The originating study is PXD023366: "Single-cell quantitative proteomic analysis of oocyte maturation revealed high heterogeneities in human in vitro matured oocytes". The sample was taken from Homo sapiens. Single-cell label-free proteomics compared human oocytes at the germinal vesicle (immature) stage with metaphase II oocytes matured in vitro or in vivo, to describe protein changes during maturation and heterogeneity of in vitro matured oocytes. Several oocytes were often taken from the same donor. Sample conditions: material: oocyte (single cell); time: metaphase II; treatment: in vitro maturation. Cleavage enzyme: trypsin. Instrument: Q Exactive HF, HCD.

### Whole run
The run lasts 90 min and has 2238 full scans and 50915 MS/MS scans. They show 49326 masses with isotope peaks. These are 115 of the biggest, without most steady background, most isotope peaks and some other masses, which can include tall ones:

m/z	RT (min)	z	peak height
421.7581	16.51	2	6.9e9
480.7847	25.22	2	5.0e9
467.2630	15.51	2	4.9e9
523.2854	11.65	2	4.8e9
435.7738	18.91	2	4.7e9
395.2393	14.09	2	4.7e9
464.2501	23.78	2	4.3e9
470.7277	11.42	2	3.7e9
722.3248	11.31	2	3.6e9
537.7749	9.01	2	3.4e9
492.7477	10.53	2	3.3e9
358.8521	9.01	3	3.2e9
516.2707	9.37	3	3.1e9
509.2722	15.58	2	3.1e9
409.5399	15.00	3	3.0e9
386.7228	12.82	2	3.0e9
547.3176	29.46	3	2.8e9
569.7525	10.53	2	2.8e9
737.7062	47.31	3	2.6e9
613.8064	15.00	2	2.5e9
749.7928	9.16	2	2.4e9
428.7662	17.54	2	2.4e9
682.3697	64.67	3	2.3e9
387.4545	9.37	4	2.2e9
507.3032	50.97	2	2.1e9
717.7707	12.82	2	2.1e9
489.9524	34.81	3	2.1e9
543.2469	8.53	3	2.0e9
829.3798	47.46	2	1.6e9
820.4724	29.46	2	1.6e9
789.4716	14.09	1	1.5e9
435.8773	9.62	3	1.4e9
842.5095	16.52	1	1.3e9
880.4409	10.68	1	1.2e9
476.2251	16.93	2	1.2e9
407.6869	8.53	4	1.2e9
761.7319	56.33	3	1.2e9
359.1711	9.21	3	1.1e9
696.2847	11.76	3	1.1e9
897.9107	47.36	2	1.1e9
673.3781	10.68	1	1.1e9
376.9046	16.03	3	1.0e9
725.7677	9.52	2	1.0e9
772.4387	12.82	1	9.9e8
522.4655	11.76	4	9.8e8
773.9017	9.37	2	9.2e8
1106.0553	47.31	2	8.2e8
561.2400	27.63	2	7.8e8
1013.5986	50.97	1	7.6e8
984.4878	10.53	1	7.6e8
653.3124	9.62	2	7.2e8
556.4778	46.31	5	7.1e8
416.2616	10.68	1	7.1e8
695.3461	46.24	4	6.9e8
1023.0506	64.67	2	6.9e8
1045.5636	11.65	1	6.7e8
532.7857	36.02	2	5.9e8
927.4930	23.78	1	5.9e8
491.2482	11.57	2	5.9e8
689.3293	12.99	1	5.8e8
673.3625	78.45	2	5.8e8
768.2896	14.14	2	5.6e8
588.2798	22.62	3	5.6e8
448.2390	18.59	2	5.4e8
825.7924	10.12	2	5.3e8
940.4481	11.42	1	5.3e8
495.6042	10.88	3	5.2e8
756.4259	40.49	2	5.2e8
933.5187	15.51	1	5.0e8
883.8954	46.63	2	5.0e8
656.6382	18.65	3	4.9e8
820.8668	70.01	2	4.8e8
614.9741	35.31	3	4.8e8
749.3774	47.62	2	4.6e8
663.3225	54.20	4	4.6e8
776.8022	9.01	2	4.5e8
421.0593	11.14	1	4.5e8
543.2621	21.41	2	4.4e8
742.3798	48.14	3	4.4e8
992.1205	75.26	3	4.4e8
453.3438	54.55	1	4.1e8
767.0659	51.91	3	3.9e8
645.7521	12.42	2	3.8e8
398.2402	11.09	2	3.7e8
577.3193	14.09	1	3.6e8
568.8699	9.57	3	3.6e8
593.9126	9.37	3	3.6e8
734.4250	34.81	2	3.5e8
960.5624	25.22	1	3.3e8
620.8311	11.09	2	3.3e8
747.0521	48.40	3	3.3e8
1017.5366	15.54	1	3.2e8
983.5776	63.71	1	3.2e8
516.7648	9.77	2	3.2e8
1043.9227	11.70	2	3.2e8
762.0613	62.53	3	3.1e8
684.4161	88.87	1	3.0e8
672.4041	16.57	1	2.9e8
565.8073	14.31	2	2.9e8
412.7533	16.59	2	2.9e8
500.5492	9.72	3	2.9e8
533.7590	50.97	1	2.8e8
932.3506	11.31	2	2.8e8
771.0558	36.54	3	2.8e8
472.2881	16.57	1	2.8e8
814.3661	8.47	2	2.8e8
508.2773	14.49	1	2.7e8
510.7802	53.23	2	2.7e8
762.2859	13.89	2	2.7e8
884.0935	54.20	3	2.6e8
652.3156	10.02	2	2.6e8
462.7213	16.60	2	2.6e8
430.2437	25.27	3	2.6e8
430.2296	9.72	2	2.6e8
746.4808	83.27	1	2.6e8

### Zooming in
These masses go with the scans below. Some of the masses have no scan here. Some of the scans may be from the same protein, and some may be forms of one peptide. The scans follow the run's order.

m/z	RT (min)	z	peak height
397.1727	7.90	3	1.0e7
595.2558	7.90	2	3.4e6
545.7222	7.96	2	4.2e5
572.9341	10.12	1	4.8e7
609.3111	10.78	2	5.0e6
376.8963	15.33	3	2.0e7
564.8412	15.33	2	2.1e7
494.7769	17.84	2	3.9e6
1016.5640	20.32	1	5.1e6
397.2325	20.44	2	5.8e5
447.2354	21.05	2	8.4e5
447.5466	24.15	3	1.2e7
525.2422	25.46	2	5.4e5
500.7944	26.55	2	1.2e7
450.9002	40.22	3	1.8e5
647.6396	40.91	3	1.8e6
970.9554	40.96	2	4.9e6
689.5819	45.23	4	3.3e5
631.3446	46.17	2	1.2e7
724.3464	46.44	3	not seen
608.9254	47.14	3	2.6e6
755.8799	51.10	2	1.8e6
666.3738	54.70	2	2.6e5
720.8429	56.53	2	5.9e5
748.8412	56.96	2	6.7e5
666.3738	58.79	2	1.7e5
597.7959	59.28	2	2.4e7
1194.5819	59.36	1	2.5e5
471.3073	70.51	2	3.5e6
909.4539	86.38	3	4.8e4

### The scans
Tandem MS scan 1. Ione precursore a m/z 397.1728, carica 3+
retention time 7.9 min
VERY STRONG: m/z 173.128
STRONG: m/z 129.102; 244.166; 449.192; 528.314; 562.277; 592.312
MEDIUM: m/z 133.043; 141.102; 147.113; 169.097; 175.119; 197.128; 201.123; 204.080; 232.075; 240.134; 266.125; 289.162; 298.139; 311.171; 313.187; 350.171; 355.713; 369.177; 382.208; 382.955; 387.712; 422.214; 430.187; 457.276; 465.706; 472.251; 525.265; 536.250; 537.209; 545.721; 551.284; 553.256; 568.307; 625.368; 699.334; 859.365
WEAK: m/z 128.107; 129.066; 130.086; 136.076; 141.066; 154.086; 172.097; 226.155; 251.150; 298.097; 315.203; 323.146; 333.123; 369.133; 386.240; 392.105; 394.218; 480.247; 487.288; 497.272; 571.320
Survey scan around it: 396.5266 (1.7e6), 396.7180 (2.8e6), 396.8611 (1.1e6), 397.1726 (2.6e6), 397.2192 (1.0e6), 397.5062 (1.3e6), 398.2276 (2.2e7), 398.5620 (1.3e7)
Ranking: {"VC(cam)AC(cam)HLC(cam)GGR": "secure"}
Assignments: 449.19 y4, 562.28 y5, 699.33 y6, 430.19 y7++, 350.17 y6++, 545.72 y9++, 859.37 y7, 465.71 y8++, 289.16 y3, 133.04 imm C(cam), 175.12 y1, 537.21 y9-NH3++, 392.11 int. C(cam)AC(cam), 369.13 int. AC(cam)H

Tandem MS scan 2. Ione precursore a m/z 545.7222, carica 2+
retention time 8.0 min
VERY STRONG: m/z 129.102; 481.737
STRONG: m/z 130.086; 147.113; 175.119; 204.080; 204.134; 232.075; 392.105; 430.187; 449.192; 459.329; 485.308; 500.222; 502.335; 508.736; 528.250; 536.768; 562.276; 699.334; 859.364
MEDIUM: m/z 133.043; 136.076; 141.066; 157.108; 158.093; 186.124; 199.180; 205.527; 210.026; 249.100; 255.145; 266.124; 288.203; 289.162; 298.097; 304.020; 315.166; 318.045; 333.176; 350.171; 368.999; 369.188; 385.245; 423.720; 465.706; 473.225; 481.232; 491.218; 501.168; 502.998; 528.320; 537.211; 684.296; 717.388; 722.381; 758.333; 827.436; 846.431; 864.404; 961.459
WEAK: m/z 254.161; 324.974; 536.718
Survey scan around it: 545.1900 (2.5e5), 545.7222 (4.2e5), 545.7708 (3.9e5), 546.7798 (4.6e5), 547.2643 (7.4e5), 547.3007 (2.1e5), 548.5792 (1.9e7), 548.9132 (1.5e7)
Compared with scan 1, the neutral mass is about 99.07 Da lighter. Shared peaks include that scan's y3, y4, y5, y6, y6++, y7, y7++ and y8++.
Ranking: {"C(cam)AC(cam)HLC(cam)GGR": "secure"}
Assignments: 562.28 y5, 449.19 y4, 204.08 a2, 699.33 y6, 175.12 y1, 859.36 y7, 430.19 y7++, 232.08 b2, 392.11 b3, 133.04 a1, 537.21 precursor-NH3++, 350.17 y6++, 289.16 y3, 158.09 y1-NH3, 157.11 y1-H2O, 465.71 y8++, 536.72 precursor-H2O++

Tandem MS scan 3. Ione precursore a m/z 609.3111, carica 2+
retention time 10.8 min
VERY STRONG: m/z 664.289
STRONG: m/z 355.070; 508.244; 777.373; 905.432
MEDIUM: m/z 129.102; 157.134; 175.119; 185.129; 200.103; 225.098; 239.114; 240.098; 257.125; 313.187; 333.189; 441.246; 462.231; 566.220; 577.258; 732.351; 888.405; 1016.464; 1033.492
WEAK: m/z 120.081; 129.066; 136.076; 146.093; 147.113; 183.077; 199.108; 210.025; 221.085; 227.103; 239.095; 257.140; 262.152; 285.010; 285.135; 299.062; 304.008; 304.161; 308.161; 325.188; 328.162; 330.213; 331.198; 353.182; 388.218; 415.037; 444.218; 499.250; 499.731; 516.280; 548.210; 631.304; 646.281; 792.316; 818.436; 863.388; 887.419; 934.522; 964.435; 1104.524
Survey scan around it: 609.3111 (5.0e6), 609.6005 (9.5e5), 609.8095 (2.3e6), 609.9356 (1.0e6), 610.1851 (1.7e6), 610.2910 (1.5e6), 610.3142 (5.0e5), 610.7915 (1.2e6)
Ranking: {"LAQQISDEASR": "secure"}
Assignments: 664.29 y6, 777.37 y7, 508.24 y9-H2O++, 905.43 y8, 462.23 y4, 157.13 a2, 313.19 b3, 185.13 b2, 257.13 int. QQ, 577.26 y5, 888.41 y8-NH3, 200.10 int. AQ, 441.25 b4, 1016.46 y9-NH3, 175.12 y1, 333.19 y3, 1033.49 y9, 328.16 int. AQQ, 887.42 y8-H2O, 1104.52 y10, 444.22 y4-H2O, 262.15 y2, 646.28 y6-H2O

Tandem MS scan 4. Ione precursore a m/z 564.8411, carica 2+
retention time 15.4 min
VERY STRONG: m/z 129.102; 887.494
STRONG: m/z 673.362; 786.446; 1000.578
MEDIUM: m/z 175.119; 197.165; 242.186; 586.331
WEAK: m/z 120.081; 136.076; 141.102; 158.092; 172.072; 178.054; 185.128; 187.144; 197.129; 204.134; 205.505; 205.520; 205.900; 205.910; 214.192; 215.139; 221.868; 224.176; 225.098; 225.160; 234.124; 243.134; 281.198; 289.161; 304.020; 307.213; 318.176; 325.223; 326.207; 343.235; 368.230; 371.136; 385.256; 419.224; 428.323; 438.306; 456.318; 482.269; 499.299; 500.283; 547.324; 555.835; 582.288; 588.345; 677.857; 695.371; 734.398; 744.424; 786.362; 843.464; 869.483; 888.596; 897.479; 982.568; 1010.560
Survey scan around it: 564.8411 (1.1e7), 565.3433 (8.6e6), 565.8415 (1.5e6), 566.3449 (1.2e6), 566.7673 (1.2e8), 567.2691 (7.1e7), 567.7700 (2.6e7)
Ranking: {"KLTLSSNPLR": "secure"}
Assignments: 887.49 y8, 1000.58 y9, 673.36 y6, 786.45 y7, 175.12 y1, 242.19 b2, 586.33 y5, 224.18 b2-H2O, 555.84 precursor-H2O++, 225.16 b2-NH3, 869.48 y8-H2O, 368.23 y3-NH3, 385.26 y3, 215.14 int. LT, 343.24 b3, 187.14 int. LT-CO, 982.57 y9-H2O, 214.19 a2, 499.30 y4, 456.32 b4, 744.42 b7, 325.22 b3-H2O, 428.32 a4, 326.21 b3-NH3, 482.27 y4-NH3, 158.09 y1-NH3, 438.31 b4-H2O, 197.13 int. LT-H2O
Probably co-isolated: GNNFLYTNGK, 2+, precursor 564.28. Ions: 172.07 b2, 204.13 y2, 318.18 y3, 419.22 y4, 582.29 y5, 695.37 y6

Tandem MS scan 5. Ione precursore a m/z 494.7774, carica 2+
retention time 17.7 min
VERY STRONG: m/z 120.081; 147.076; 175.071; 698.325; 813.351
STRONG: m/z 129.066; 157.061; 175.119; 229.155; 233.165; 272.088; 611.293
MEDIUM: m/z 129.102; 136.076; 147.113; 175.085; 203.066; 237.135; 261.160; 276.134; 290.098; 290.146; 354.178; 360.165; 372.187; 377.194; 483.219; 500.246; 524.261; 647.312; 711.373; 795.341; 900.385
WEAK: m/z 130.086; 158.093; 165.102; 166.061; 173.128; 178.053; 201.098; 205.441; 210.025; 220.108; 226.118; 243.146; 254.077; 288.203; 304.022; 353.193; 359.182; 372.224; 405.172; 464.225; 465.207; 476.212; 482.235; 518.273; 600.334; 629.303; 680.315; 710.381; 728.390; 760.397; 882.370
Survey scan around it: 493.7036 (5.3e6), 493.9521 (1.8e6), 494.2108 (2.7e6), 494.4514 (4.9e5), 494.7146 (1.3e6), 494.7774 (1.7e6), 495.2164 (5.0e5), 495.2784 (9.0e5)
Ranking: unassigned

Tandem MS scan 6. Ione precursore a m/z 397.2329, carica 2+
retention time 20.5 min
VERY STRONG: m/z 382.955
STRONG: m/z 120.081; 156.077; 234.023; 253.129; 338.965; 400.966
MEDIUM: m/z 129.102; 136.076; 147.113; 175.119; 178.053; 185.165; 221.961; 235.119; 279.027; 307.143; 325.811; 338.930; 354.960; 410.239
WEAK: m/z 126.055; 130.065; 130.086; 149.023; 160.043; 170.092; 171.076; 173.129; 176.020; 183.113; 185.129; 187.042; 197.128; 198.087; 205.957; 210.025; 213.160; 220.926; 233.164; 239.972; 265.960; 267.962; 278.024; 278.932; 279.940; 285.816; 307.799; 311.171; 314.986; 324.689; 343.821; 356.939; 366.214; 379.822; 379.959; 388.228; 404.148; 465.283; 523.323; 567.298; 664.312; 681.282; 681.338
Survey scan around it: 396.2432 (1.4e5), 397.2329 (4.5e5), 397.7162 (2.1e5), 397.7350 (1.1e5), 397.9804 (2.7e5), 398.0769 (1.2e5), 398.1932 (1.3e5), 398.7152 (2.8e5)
Ranking: {"QSLVLPH": "probable"}
Assignments: 253.13 y2, 156.08 y1, 235.12 y2-H2O, 410.24 b4-H2O, 388.23 precursor-H2O++, 523.32 b5-H2O, 198.09 b2-H2O, 366.21 y3, 311.17 b3-H2O, 465.28 y4

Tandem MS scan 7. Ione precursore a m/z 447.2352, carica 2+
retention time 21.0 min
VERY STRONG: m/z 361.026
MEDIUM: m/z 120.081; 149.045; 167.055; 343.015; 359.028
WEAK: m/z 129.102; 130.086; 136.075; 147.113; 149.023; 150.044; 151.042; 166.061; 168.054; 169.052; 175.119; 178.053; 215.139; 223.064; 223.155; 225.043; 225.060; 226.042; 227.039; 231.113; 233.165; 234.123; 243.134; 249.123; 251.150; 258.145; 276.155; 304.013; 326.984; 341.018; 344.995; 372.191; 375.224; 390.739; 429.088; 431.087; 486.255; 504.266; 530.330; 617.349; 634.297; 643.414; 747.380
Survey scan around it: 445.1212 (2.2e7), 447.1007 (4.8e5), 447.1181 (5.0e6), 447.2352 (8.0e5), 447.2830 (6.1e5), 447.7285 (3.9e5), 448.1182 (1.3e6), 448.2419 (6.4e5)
Ranking: {"EFLEVEK": "probable"}
Assignments: 120.08 imm F, 147.11 y1, 504.27 y4, 375.22 y3, 617.35 y5, 486.26 y4-H2O, 129.10 y1-H2O, 258.15 y2-H2O, 276.16 y2, 249.12 a2, 130.09 y1-NH3, 372.19 b3-H2O

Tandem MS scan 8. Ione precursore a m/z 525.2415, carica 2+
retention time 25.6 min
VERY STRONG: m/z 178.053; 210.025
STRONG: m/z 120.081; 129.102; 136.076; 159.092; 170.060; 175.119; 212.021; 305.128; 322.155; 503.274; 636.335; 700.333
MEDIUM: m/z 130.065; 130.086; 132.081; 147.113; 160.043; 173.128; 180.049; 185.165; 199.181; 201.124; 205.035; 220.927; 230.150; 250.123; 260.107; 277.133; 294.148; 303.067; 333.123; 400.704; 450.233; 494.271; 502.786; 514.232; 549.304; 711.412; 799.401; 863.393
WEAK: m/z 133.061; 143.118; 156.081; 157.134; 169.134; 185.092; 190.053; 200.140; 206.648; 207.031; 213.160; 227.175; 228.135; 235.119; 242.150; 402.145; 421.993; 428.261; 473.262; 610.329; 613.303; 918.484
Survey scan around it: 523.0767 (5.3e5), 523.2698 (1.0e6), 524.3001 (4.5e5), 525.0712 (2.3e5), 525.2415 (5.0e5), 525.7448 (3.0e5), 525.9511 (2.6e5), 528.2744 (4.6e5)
Ranking: {"WYSVGYM(ox)K": "secure"}
Assignments: 159.09 imm W, 129.10 y1-H2O, 136.08 imm Y, 636.34 y6-CH4SO, 322.16 a2, 700.33 y6, 147.11 y1, 514.23 y4, 294.15 y2, 130.09 y1-NH3, 799.40 y7-CH4SO, 863.39 y7, 450.23 y4-CH4SO, 230.15 y2-CH4SO, 549.30 y5-CH4SO, 613.30 y5

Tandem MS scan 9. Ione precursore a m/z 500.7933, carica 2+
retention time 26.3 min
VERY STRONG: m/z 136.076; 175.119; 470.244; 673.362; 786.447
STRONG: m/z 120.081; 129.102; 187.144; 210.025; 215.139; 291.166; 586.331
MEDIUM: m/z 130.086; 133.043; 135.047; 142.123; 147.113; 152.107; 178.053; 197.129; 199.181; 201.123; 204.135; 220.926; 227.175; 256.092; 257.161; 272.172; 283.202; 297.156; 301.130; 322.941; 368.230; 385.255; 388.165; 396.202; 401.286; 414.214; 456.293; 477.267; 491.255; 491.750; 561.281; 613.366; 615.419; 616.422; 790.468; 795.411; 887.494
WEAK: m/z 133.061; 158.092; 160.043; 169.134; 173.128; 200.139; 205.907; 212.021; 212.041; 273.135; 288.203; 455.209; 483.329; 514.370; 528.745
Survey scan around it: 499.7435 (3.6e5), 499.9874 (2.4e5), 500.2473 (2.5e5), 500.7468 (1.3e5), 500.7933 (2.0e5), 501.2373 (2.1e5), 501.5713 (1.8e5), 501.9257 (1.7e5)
Relative to scan 4, this peptide measures about 128.10 Da lighter. Recurring here: that scan's y1, y3, y5, y6, y7 and y8. Shifted by that mass: scan 4's b3 to 215.14 (b2 here).
Ranking: {"LTLSSNPLR": "secure"}
Assignments: 786.45 y7, 673.36 y6, 175.12 y1, 187.14 a2, 215.14 b2, 586.33 y5, 887.49 y8, 197.13 b2-H2O, 385.26 y3, 368.23 y3-NH3, 158.09 y1-NH3, 288.20 y2
Probably co-isolated: HYLFYDGESVSGK, 3+, precursor 501.24. Ions: 147.11 y1, 204.14 y2, 291.17 y3, 301.13 b2, 414.21 b3, 477.27 y5, 561.28 b4

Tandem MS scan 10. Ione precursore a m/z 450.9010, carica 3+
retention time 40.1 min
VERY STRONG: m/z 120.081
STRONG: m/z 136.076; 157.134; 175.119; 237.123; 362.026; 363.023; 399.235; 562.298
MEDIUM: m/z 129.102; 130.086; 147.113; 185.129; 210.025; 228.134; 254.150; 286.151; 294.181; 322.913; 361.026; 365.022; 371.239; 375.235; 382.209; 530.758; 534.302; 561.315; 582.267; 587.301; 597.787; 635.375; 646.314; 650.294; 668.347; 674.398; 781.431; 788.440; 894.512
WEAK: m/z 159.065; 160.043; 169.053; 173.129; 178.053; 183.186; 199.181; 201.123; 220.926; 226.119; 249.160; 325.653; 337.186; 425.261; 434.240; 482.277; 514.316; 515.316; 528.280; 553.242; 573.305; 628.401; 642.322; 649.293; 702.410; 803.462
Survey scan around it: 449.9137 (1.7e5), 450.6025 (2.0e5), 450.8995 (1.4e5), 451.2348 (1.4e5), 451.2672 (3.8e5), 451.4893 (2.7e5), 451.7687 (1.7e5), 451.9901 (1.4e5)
Ranking: {"REIYFNSFFK": "secure"}
Assignments: 120.08 imm F, 136.08 imm Y, 399.24 b3, 562.30 b4, 294.18 y2, 382.21 b3-NH3, 129.10 y1-H2O, 534.30 a4, 147.11 y1, 371.24 a3, 130.09 y1-NH3, 286.15 b2, 528.28 y4, 642.32 y5
Probably co-isolated: ALASILLQDHIR, 3+, precursor 450.60. Ions: 175.12 y1, 185.13 b2, 425.26 y3, 668.35 y5, 781.43 y6, 894.51 y7

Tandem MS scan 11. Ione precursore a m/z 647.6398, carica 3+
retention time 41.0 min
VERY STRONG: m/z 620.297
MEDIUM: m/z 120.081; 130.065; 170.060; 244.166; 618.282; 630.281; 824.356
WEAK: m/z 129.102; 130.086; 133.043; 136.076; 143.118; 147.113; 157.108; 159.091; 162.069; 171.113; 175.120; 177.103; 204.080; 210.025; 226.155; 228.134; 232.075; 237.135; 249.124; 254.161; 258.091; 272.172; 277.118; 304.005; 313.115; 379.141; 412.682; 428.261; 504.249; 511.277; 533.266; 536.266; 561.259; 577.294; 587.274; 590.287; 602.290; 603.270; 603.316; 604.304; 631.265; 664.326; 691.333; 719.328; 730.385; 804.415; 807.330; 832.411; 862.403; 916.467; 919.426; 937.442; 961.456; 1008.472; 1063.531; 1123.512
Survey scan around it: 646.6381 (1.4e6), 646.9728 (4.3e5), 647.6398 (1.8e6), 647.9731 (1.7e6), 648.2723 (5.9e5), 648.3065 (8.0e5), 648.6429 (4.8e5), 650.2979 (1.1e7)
Ranking: {"FELNVNESALC(cam)SNSTQK": "secure"}
Assignments: 824.36 y7, 120.08 imm F, 664.33 y6, 719.33 y13++, 129.10 y1-H2O, 147.11 y1, 919.43 y8-H2O, 277.12 b2, 133.04 imm C(cam), 937.44 y8, 249.12 a2, 130.09 y1-NH3, 412.68 y7++, 504.25 b4, 603.32 b5, 807.33 y7-NH3, 1008.47 y9, 577.29 y5

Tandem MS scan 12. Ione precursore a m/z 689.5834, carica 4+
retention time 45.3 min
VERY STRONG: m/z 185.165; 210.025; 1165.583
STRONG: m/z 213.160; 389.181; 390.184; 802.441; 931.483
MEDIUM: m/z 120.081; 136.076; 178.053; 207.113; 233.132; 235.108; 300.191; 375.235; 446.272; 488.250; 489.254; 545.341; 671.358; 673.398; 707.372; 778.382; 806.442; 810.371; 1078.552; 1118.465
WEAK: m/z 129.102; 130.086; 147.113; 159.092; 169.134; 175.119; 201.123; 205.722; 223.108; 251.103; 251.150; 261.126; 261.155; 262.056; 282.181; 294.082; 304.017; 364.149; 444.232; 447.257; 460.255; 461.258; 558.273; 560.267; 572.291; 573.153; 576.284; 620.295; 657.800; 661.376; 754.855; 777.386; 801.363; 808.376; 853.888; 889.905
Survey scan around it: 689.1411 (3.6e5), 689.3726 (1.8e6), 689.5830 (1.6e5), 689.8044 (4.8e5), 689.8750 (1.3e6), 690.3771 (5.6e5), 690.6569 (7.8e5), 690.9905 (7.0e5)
Ranking: {"LTHHMPLFYC(cam)LYENREEEFVK": "probable"}
Assignments: 489.25 b4, 120.08 imm F, 136.08 imm Y, 147.11 y1, 461.26 a4, 129.10 y1-H2O, 889.91 y13++, 808.38 y12++, 620.30 b5, 130.09 y1-NH3

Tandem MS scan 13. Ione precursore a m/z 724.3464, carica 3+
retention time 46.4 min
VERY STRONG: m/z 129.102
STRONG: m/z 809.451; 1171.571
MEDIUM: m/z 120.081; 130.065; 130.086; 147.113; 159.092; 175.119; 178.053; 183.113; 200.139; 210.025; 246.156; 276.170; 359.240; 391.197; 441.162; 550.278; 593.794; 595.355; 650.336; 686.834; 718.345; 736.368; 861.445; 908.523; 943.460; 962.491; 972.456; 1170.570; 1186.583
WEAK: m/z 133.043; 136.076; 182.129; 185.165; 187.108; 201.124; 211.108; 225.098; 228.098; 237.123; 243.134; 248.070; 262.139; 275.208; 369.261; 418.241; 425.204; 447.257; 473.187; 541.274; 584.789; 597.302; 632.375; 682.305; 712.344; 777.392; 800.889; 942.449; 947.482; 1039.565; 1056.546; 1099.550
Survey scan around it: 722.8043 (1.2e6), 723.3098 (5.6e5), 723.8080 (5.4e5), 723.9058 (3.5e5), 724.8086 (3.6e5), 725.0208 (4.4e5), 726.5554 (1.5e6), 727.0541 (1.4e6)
Ranking: {"QVDDLEVWSHTNDTIGSVR": "probable"}
Assignments: 200.14 a2, 962.49 y9, 175.12 y1, 441.16 b4-NH3, 718.35 precursor-H2O+++, 550.28 y10++, 159.09 imm W, 686.83 y12++, 972.46 y17++, 736.37 y13++, 1186.58 y11, 861.45 y8, 593.79 y11++, 632.38 y6, 800.89 y14++, 1099.55 y10, 418.24 y4, 211.11 b2-NH3, 473.19 int. DDLE, 584.79 y11-H2O++, 682.31 b6-H2O, 541.27 y10-H2O++

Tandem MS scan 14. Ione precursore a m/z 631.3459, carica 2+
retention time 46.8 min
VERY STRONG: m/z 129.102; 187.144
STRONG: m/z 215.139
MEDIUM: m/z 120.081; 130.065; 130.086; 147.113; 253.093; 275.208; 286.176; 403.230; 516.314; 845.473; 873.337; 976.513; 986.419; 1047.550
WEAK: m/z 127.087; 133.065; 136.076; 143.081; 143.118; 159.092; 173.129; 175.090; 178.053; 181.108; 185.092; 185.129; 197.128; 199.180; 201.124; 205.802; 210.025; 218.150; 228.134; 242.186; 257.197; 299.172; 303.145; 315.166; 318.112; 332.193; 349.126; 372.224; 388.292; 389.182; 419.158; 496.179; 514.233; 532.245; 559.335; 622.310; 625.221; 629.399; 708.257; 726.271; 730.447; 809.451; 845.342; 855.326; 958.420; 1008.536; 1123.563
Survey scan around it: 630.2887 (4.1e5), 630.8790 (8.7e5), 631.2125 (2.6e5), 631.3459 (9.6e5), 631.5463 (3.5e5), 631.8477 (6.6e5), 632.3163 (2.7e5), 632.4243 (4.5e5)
Ranking: {"TLAMDTILANAK": "secure"}
Assignments: 187.14 a2, 129.10 y1-H2O, 215.14 b2, 1047.55 y10, 286.18 b3, 147.11 y1, 845.47 y8, 130.09 y1-NH3, 403.23 y4, 516.31 y5, 976.51 y9, 332.19 y3, 730.45 y7, 629.40 y6, 315.17 y3-NH3, 197.13 b2-H2O, 514.23 b5-H2O, 318.11 int. AMD, 532.25 b5, 185.13 int. LA, 201.12 y2-NH3, 419.16 int. AMDT, 218.15 y2, 299.17 int. LAN

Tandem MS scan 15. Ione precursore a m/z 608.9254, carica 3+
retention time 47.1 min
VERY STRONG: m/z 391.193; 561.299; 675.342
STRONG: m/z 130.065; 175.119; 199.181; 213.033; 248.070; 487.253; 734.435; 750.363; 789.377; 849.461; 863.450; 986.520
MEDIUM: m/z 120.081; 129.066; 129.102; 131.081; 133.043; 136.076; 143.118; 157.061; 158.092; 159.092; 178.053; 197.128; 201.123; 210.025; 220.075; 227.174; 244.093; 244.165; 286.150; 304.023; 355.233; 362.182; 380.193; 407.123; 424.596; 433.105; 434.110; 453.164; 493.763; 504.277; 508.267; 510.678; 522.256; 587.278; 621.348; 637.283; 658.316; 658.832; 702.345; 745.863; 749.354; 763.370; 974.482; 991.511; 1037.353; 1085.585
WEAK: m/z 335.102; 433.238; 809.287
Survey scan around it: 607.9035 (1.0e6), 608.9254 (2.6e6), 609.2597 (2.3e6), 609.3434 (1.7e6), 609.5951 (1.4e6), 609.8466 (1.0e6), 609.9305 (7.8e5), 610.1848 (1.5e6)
Ranking: {"ELHIFDNDLNGISER plus an iron(III) ion in place of three protons (+52.911 Da), site not determined": "probable"}
Assignments: 675.34 y6, 561.30 y5, 391.19 y3, 175.12 y1, 487.25 y4-NH3, 658.32 y6-NH3, 380.19 b3, 120.08 imm F, 1037.35 b8, 286.15 y2-H2O, 504.28 y4, 362.18 b3-H2O, 158.09 y1-NH3

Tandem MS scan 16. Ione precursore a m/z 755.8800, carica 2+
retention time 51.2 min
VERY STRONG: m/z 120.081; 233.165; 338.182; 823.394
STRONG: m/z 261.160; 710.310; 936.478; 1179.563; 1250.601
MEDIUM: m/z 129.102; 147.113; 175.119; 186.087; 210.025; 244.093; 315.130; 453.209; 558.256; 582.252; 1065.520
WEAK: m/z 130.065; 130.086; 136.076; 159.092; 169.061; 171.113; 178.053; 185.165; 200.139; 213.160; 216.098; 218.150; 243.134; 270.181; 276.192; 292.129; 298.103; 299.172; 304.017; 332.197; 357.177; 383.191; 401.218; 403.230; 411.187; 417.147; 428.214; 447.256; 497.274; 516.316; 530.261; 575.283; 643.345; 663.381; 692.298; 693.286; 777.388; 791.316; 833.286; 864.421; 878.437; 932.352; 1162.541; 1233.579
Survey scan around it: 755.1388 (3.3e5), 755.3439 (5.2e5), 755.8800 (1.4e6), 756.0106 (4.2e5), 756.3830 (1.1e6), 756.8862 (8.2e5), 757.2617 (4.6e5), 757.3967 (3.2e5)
Ranking: {"FLANEILQEDYR": "secure"}
Assignments: 233.17 a2, 120.08 imm F, 823.39 y6, 338.18 y2, 261.16 b2, 1250.60 y10, 936.48 y7, 710.31 y5, 1179.56 y9, 1065.52 y8, 315.13 int. ANE, 186.09 int. AN, 582.25 y4, 175.12 y1, 244.09 int. NE, 558.26 b5-NH3, 453.21 y3, 136.08 imm Y, 428.21 int. LANE, 332.20 b3, 575.28 b5, 357.18 int. NEI, 1233.58 y10-NH3, 216.10 int. NE-CO, 299.17 int. LAN, 693.29 y5-NH3, 1162.54 y9-NH3, 692.30 y5-H2O, 243.13 int. EI

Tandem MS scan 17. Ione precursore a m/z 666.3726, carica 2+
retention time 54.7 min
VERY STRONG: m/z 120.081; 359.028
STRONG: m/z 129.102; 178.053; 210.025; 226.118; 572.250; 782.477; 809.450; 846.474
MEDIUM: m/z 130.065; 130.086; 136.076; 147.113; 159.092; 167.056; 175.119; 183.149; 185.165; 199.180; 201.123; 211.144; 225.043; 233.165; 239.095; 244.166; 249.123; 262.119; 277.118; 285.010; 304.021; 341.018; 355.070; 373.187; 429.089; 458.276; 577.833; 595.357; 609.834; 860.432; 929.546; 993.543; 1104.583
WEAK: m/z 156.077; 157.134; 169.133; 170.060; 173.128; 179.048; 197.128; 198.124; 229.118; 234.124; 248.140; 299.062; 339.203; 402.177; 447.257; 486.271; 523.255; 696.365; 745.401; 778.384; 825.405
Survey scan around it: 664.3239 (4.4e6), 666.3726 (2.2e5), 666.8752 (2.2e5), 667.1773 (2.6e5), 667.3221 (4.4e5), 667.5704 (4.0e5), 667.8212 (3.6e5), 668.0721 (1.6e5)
Ranking: {"LPQFPLIQM(ox)TK": "secure"}
Assignments: 120.08 imm F, 846.47 y7, 782.48 y7-CH4SO, 129.10 y1-H2O, 147.11 y1, 993.54 y8, 373.19 int. PQF, 609.83 y10++, 183.15 a2, 130.09 y1-NH3, 929.55 y8-CH4SO, 211.14 b2, 458.28 a4, 577.83 y10-CH4SO++, 1104.58 y9-NH3, 486.27 b4, 523.26 y4, 339.20 b3

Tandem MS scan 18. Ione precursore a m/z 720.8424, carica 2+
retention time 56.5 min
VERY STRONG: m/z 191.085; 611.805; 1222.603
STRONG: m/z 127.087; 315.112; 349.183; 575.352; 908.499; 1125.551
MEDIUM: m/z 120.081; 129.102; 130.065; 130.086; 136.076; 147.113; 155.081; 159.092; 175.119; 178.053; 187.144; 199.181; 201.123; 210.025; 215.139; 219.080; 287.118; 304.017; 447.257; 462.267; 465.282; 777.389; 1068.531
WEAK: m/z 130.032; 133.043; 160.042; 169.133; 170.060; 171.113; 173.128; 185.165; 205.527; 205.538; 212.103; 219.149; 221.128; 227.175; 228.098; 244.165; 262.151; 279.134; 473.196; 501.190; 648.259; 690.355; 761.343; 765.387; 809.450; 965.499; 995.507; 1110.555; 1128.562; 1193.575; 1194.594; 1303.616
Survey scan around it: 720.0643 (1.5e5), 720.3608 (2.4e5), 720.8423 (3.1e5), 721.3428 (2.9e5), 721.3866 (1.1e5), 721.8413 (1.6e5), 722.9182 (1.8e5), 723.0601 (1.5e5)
Ranking: {"M(ox)APGC(cam)WFLISSR": "secure"}
Assignments: 1222.60 y10, 191.09 a2, 611.81 y10++, 349.18 y3, 908.50 y7, 1125.55 y9, 575.35 y5, 315.11 int. PGC(cam), 462.27 y4, 120.08 imm F, 219.08 b2, 199.18 int. LI-CO, 159.09 imm W, 175.12 y1, 155.08 b2-CH4SO, 1068.53 y8, 201.12 int. IS, 173.13 int. IS-CO, 501.19 int. PGC(cam)W, 761.34 int. PGC(cam)WFL, 133.04 imm C(cam), 227.18 int. LI, 648.26 int. PGC(cam)WF, 262.15 y2

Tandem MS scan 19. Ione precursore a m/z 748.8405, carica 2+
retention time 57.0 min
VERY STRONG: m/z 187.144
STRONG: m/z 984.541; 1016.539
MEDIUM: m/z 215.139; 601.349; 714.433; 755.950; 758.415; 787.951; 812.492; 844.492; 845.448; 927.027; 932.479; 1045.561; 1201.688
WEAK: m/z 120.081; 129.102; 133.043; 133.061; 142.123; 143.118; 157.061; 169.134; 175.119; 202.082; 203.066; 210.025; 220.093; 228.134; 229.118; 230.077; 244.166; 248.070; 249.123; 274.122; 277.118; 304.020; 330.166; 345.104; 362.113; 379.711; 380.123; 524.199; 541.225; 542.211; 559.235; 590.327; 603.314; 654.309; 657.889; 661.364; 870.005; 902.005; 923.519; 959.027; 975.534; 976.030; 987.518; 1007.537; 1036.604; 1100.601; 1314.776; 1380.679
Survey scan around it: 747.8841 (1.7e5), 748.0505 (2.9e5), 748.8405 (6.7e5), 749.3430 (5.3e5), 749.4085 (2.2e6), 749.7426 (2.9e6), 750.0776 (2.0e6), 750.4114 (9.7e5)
Compared with scan 11, the neutral mass is about 444.23 Da lighter. The peaks in common include that scan's b2 and b5. Moved by the same mass: that scan's y5 to 133.06 (y1 here), y6 to 220.09 (y2 here), y7 to 380.12 (y3 here).
Ranking: {"FELNVNESALC(cam)SN": "probable"}
Assignments: 220.09 y2, 133.06 y1, 380.12 y3, 277.12 b2, 120.08 imm F, 203.07 y2-NH3, 133.04 imm C(cam), 202.08 y2-H2O, 249.12 a2, 603.31 b5, 362.11 y3-H2O

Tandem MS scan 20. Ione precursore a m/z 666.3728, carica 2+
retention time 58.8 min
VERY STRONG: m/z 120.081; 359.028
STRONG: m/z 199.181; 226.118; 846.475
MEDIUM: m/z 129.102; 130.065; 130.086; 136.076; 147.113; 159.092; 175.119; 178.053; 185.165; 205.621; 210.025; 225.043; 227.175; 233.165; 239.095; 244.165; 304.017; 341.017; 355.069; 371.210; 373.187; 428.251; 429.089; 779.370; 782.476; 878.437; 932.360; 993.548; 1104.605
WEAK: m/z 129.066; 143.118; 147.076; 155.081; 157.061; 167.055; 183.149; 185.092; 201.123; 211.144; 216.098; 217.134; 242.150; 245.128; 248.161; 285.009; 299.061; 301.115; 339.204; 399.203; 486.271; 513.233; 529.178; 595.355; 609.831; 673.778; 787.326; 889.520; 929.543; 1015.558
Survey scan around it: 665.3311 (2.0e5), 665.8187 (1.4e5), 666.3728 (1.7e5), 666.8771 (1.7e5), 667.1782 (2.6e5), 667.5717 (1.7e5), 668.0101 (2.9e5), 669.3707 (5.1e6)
Same precursor as scan 17, but 4 min later. Shared peaks include scan 17's b2, b3, b4, y1, y7, y8 and y10++.
Ranking: {"LPQFPLIQM(ox)TK": "secure"}
Assignments: 120.08 imm F, 846.48 y7, 129.10 y1-H2O, 782.48 y7-CH4SO, 147.11 y1, 373.19 int. PQF, 130.09 y1-NH3, 993.55 y8, 211.14 b2, 609.83 y10++, 929.54 y8-CH4SO, 248.16 y2, 183.15 a2, 486.27 b4, 339.20 b3

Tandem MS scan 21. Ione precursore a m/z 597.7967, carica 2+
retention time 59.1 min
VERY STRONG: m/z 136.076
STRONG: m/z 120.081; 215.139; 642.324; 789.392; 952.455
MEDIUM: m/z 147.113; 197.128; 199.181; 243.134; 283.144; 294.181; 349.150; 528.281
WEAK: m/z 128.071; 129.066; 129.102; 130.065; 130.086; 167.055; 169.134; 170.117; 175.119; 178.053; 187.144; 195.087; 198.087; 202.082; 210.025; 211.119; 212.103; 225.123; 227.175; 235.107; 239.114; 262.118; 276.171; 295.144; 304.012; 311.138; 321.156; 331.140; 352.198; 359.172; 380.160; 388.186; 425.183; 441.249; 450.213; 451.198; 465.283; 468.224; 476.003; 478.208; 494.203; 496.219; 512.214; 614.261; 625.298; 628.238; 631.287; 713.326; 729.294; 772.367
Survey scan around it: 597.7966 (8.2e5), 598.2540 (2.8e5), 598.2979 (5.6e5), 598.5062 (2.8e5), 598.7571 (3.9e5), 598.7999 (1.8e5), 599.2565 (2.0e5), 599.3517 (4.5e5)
Compared with scan 10, the neutral mass is about 156.10 Da lighter. Shared peaks include that scan's y1, y2, y4 and y5. Moved by the same mass: scan 10's b3 to 243.13 (b2 here).
Ranking: {"EIYFNSFFK": "secure"}
Assignments: 136.08 imm Y, 215.14 a2, 120.08 imm F, 952.46 y7, 789.39 y6, 642.32 y5, 294.18 y2, 283.14 int. YF-CO, 147.11 y1, 528.28 y4, 243.13 b2, 349.15 int. FNS, 129.10 y1-H2O, 441.25 y3, 130.09 y1-NH3, 625.30 y5-NH3, 331.14 int. FNS-H2O, 311.14 int. YF, 262.12 int. FN, 225.12 b2-H2O, 388.19 b3-H2O, 772.37 y6-NH3, 512.21 int. YFNS, 202.08 int. NS, 425.18 int. YFN, 276.17 y2-H2O, 235.11 int. SF, 496.22 int. FNSF, 295.14 int. FF

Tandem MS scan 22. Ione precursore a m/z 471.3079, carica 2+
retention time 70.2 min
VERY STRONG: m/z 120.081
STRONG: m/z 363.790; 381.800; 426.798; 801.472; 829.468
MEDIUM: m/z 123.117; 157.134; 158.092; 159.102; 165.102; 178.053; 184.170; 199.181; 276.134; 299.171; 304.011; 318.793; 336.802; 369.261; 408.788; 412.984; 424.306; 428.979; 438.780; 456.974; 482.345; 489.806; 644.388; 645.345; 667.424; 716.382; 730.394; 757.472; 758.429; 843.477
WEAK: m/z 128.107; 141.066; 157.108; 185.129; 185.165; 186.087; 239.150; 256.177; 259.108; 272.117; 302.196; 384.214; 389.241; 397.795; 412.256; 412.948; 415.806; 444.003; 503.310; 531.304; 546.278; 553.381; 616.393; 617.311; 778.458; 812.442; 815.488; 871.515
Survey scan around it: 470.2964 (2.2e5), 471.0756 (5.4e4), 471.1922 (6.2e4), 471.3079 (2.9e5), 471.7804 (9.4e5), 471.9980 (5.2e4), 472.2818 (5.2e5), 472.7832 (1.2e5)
Ranking: none found

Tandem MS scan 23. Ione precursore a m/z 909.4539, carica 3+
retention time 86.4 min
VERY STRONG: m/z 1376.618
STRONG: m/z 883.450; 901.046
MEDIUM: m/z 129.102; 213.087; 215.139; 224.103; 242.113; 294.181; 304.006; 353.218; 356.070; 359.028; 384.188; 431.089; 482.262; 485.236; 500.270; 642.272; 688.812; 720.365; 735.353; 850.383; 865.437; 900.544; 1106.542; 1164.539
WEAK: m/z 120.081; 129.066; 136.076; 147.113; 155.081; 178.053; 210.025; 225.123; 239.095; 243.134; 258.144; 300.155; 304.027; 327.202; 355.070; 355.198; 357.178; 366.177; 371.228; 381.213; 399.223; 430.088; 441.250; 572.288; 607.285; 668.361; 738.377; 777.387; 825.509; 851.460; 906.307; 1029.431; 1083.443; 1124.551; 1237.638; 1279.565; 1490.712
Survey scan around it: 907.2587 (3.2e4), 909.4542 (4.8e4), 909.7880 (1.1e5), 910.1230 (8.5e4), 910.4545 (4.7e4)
Ranking: {"EIGVTPASQPGSIIPN(deam)SNLDYMFFK": "secure"}
Assignments: 1376.62 y11, 883.45 b9, 224.10 int. PGS-H2O, 688.81 y11++, 735.35 y5, 482.26 b5-H2O, 384.19 int. PASQ, 129.10 y1-H2O, 642.27 int. PN(deam)SNLD, 1164.54 y9, 850.38 y6, 500.27 b5, 1106.54 b12-H2O, 294.18 y2, 242.11 int. PGS, 215.14 a2, 213.09 int. PN(deam), 865.44 b9-H2O, 1237.64 b13, 120.08 imm F, 355.20 int. GVTP, 1279.57 y10, 155.08 int. PG, 1124.55 b12, 136.08 imm Y, 243.13 b2, 381.21 b4-H2O, 668.36 b7, 258.14 int. GVT, 300.16 b3, 371.23 a4, 225.12 b2-H2O, 357.18 int. TPAS, 572.29 y4, 441.25 y3, 399.22 b4, 147.11 y1

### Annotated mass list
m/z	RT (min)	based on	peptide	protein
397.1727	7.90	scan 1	VC(cam)AC(cam)HLC(cam)GGR	UHRF1
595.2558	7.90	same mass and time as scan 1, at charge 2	VC(cam)AC(cam)HLC(cam)GGR	UHRF1
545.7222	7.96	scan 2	C(cam)AC(cam)HLC(cam)GGR	UHRF1
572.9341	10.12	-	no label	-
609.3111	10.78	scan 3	LAQQISDEASR	USP9X
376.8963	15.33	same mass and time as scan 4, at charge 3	KLTLSSNPLR	NLRP11
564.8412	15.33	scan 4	KLTLSSNPLR	NLRP11
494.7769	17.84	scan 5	no label	-
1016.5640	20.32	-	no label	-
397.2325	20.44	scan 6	QSLVLPH	UHRF1
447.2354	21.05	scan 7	EFLEVEK	WEE2
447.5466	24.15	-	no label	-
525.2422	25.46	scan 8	WYSVGYM(ox)K	NLRP11
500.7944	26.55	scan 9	LTLSSNPLR	NLRP11
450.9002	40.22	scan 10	REIYFNSFFK	NLRP11
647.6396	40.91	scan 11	FELNVNESALC(cam)SNSTQK	NLRP11
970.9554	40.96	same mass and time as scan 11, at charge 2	FELNVNESALC(cam)SNSTQK	NLRP11
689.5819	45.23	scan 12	LTHHMPLFYC(cam)LYENREEEFVK	NLRP11
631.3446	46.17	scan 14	TLAMDTILANAK	GNPDA2
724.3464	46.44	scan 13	QVDDLEVWSHTNDTIGSVR	USP9X
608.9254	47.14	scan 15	ELHIFDNDLNGISER and an iron(III) ion in place of three protons (+52.911 Da), position not fixed by the fragments	NLRP11
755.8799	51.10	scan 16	FLANEILQEDYR	WEE2
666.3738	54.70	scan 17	LPQFPLIQM(ox)TK	NLRP11
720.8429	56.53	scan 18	M(ox)APGC(cam)WFLISSR	NLRP11
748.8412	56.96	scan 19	FELNVNESALC(cam)SN	NLRP11
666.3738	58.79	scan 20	LPQFPLIQM(ox)TK	NLRP11
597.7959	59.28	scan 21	EIYFNSFFK	NLRP11
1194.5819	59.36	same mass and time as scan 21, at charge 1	EIYFNSFFK	NLRP11
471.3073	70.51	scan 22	no label	-
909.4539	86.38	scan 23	EIGVTPASQPGSIIPN(deam)SNLDYMFFK	NLRP11

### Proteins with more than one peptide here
- Scans 1, 2 and 6: 3 peptides of E3 ubiquitin-protein ligase UHRF1 (UHRF1, Q96T88). These scans cover residues 75-81 and 315-324 of its 793 residues.
- Scans 3 and 13: 2 peptides of Ubiquitin carboxyl-terminal hydrolase 9X (USP9X, Q93008). These scans cover residues 898-916 and 1221-1231 of its 2554 residues.
- Scans 4, 8, 9, 10, 11, 12, 15, 17, 18, 19, 20, 21 and 23: 12 peptides of NACHT, LRR and PYD domains-containing protein 11 (NLRP11, P59045). These scans cover residues 39-49, 236-252, 267-278, 305-314, 523-530, 539-559, 637-651, 750-759 and 990-1014 of its 1033 residues.
- Scans 7 and 16: 2 peptides of Wee1-like protein kinase 2 (WEE2, P0C1S8). These scans cover residues 211-217 and 399-410 of its 567 residues.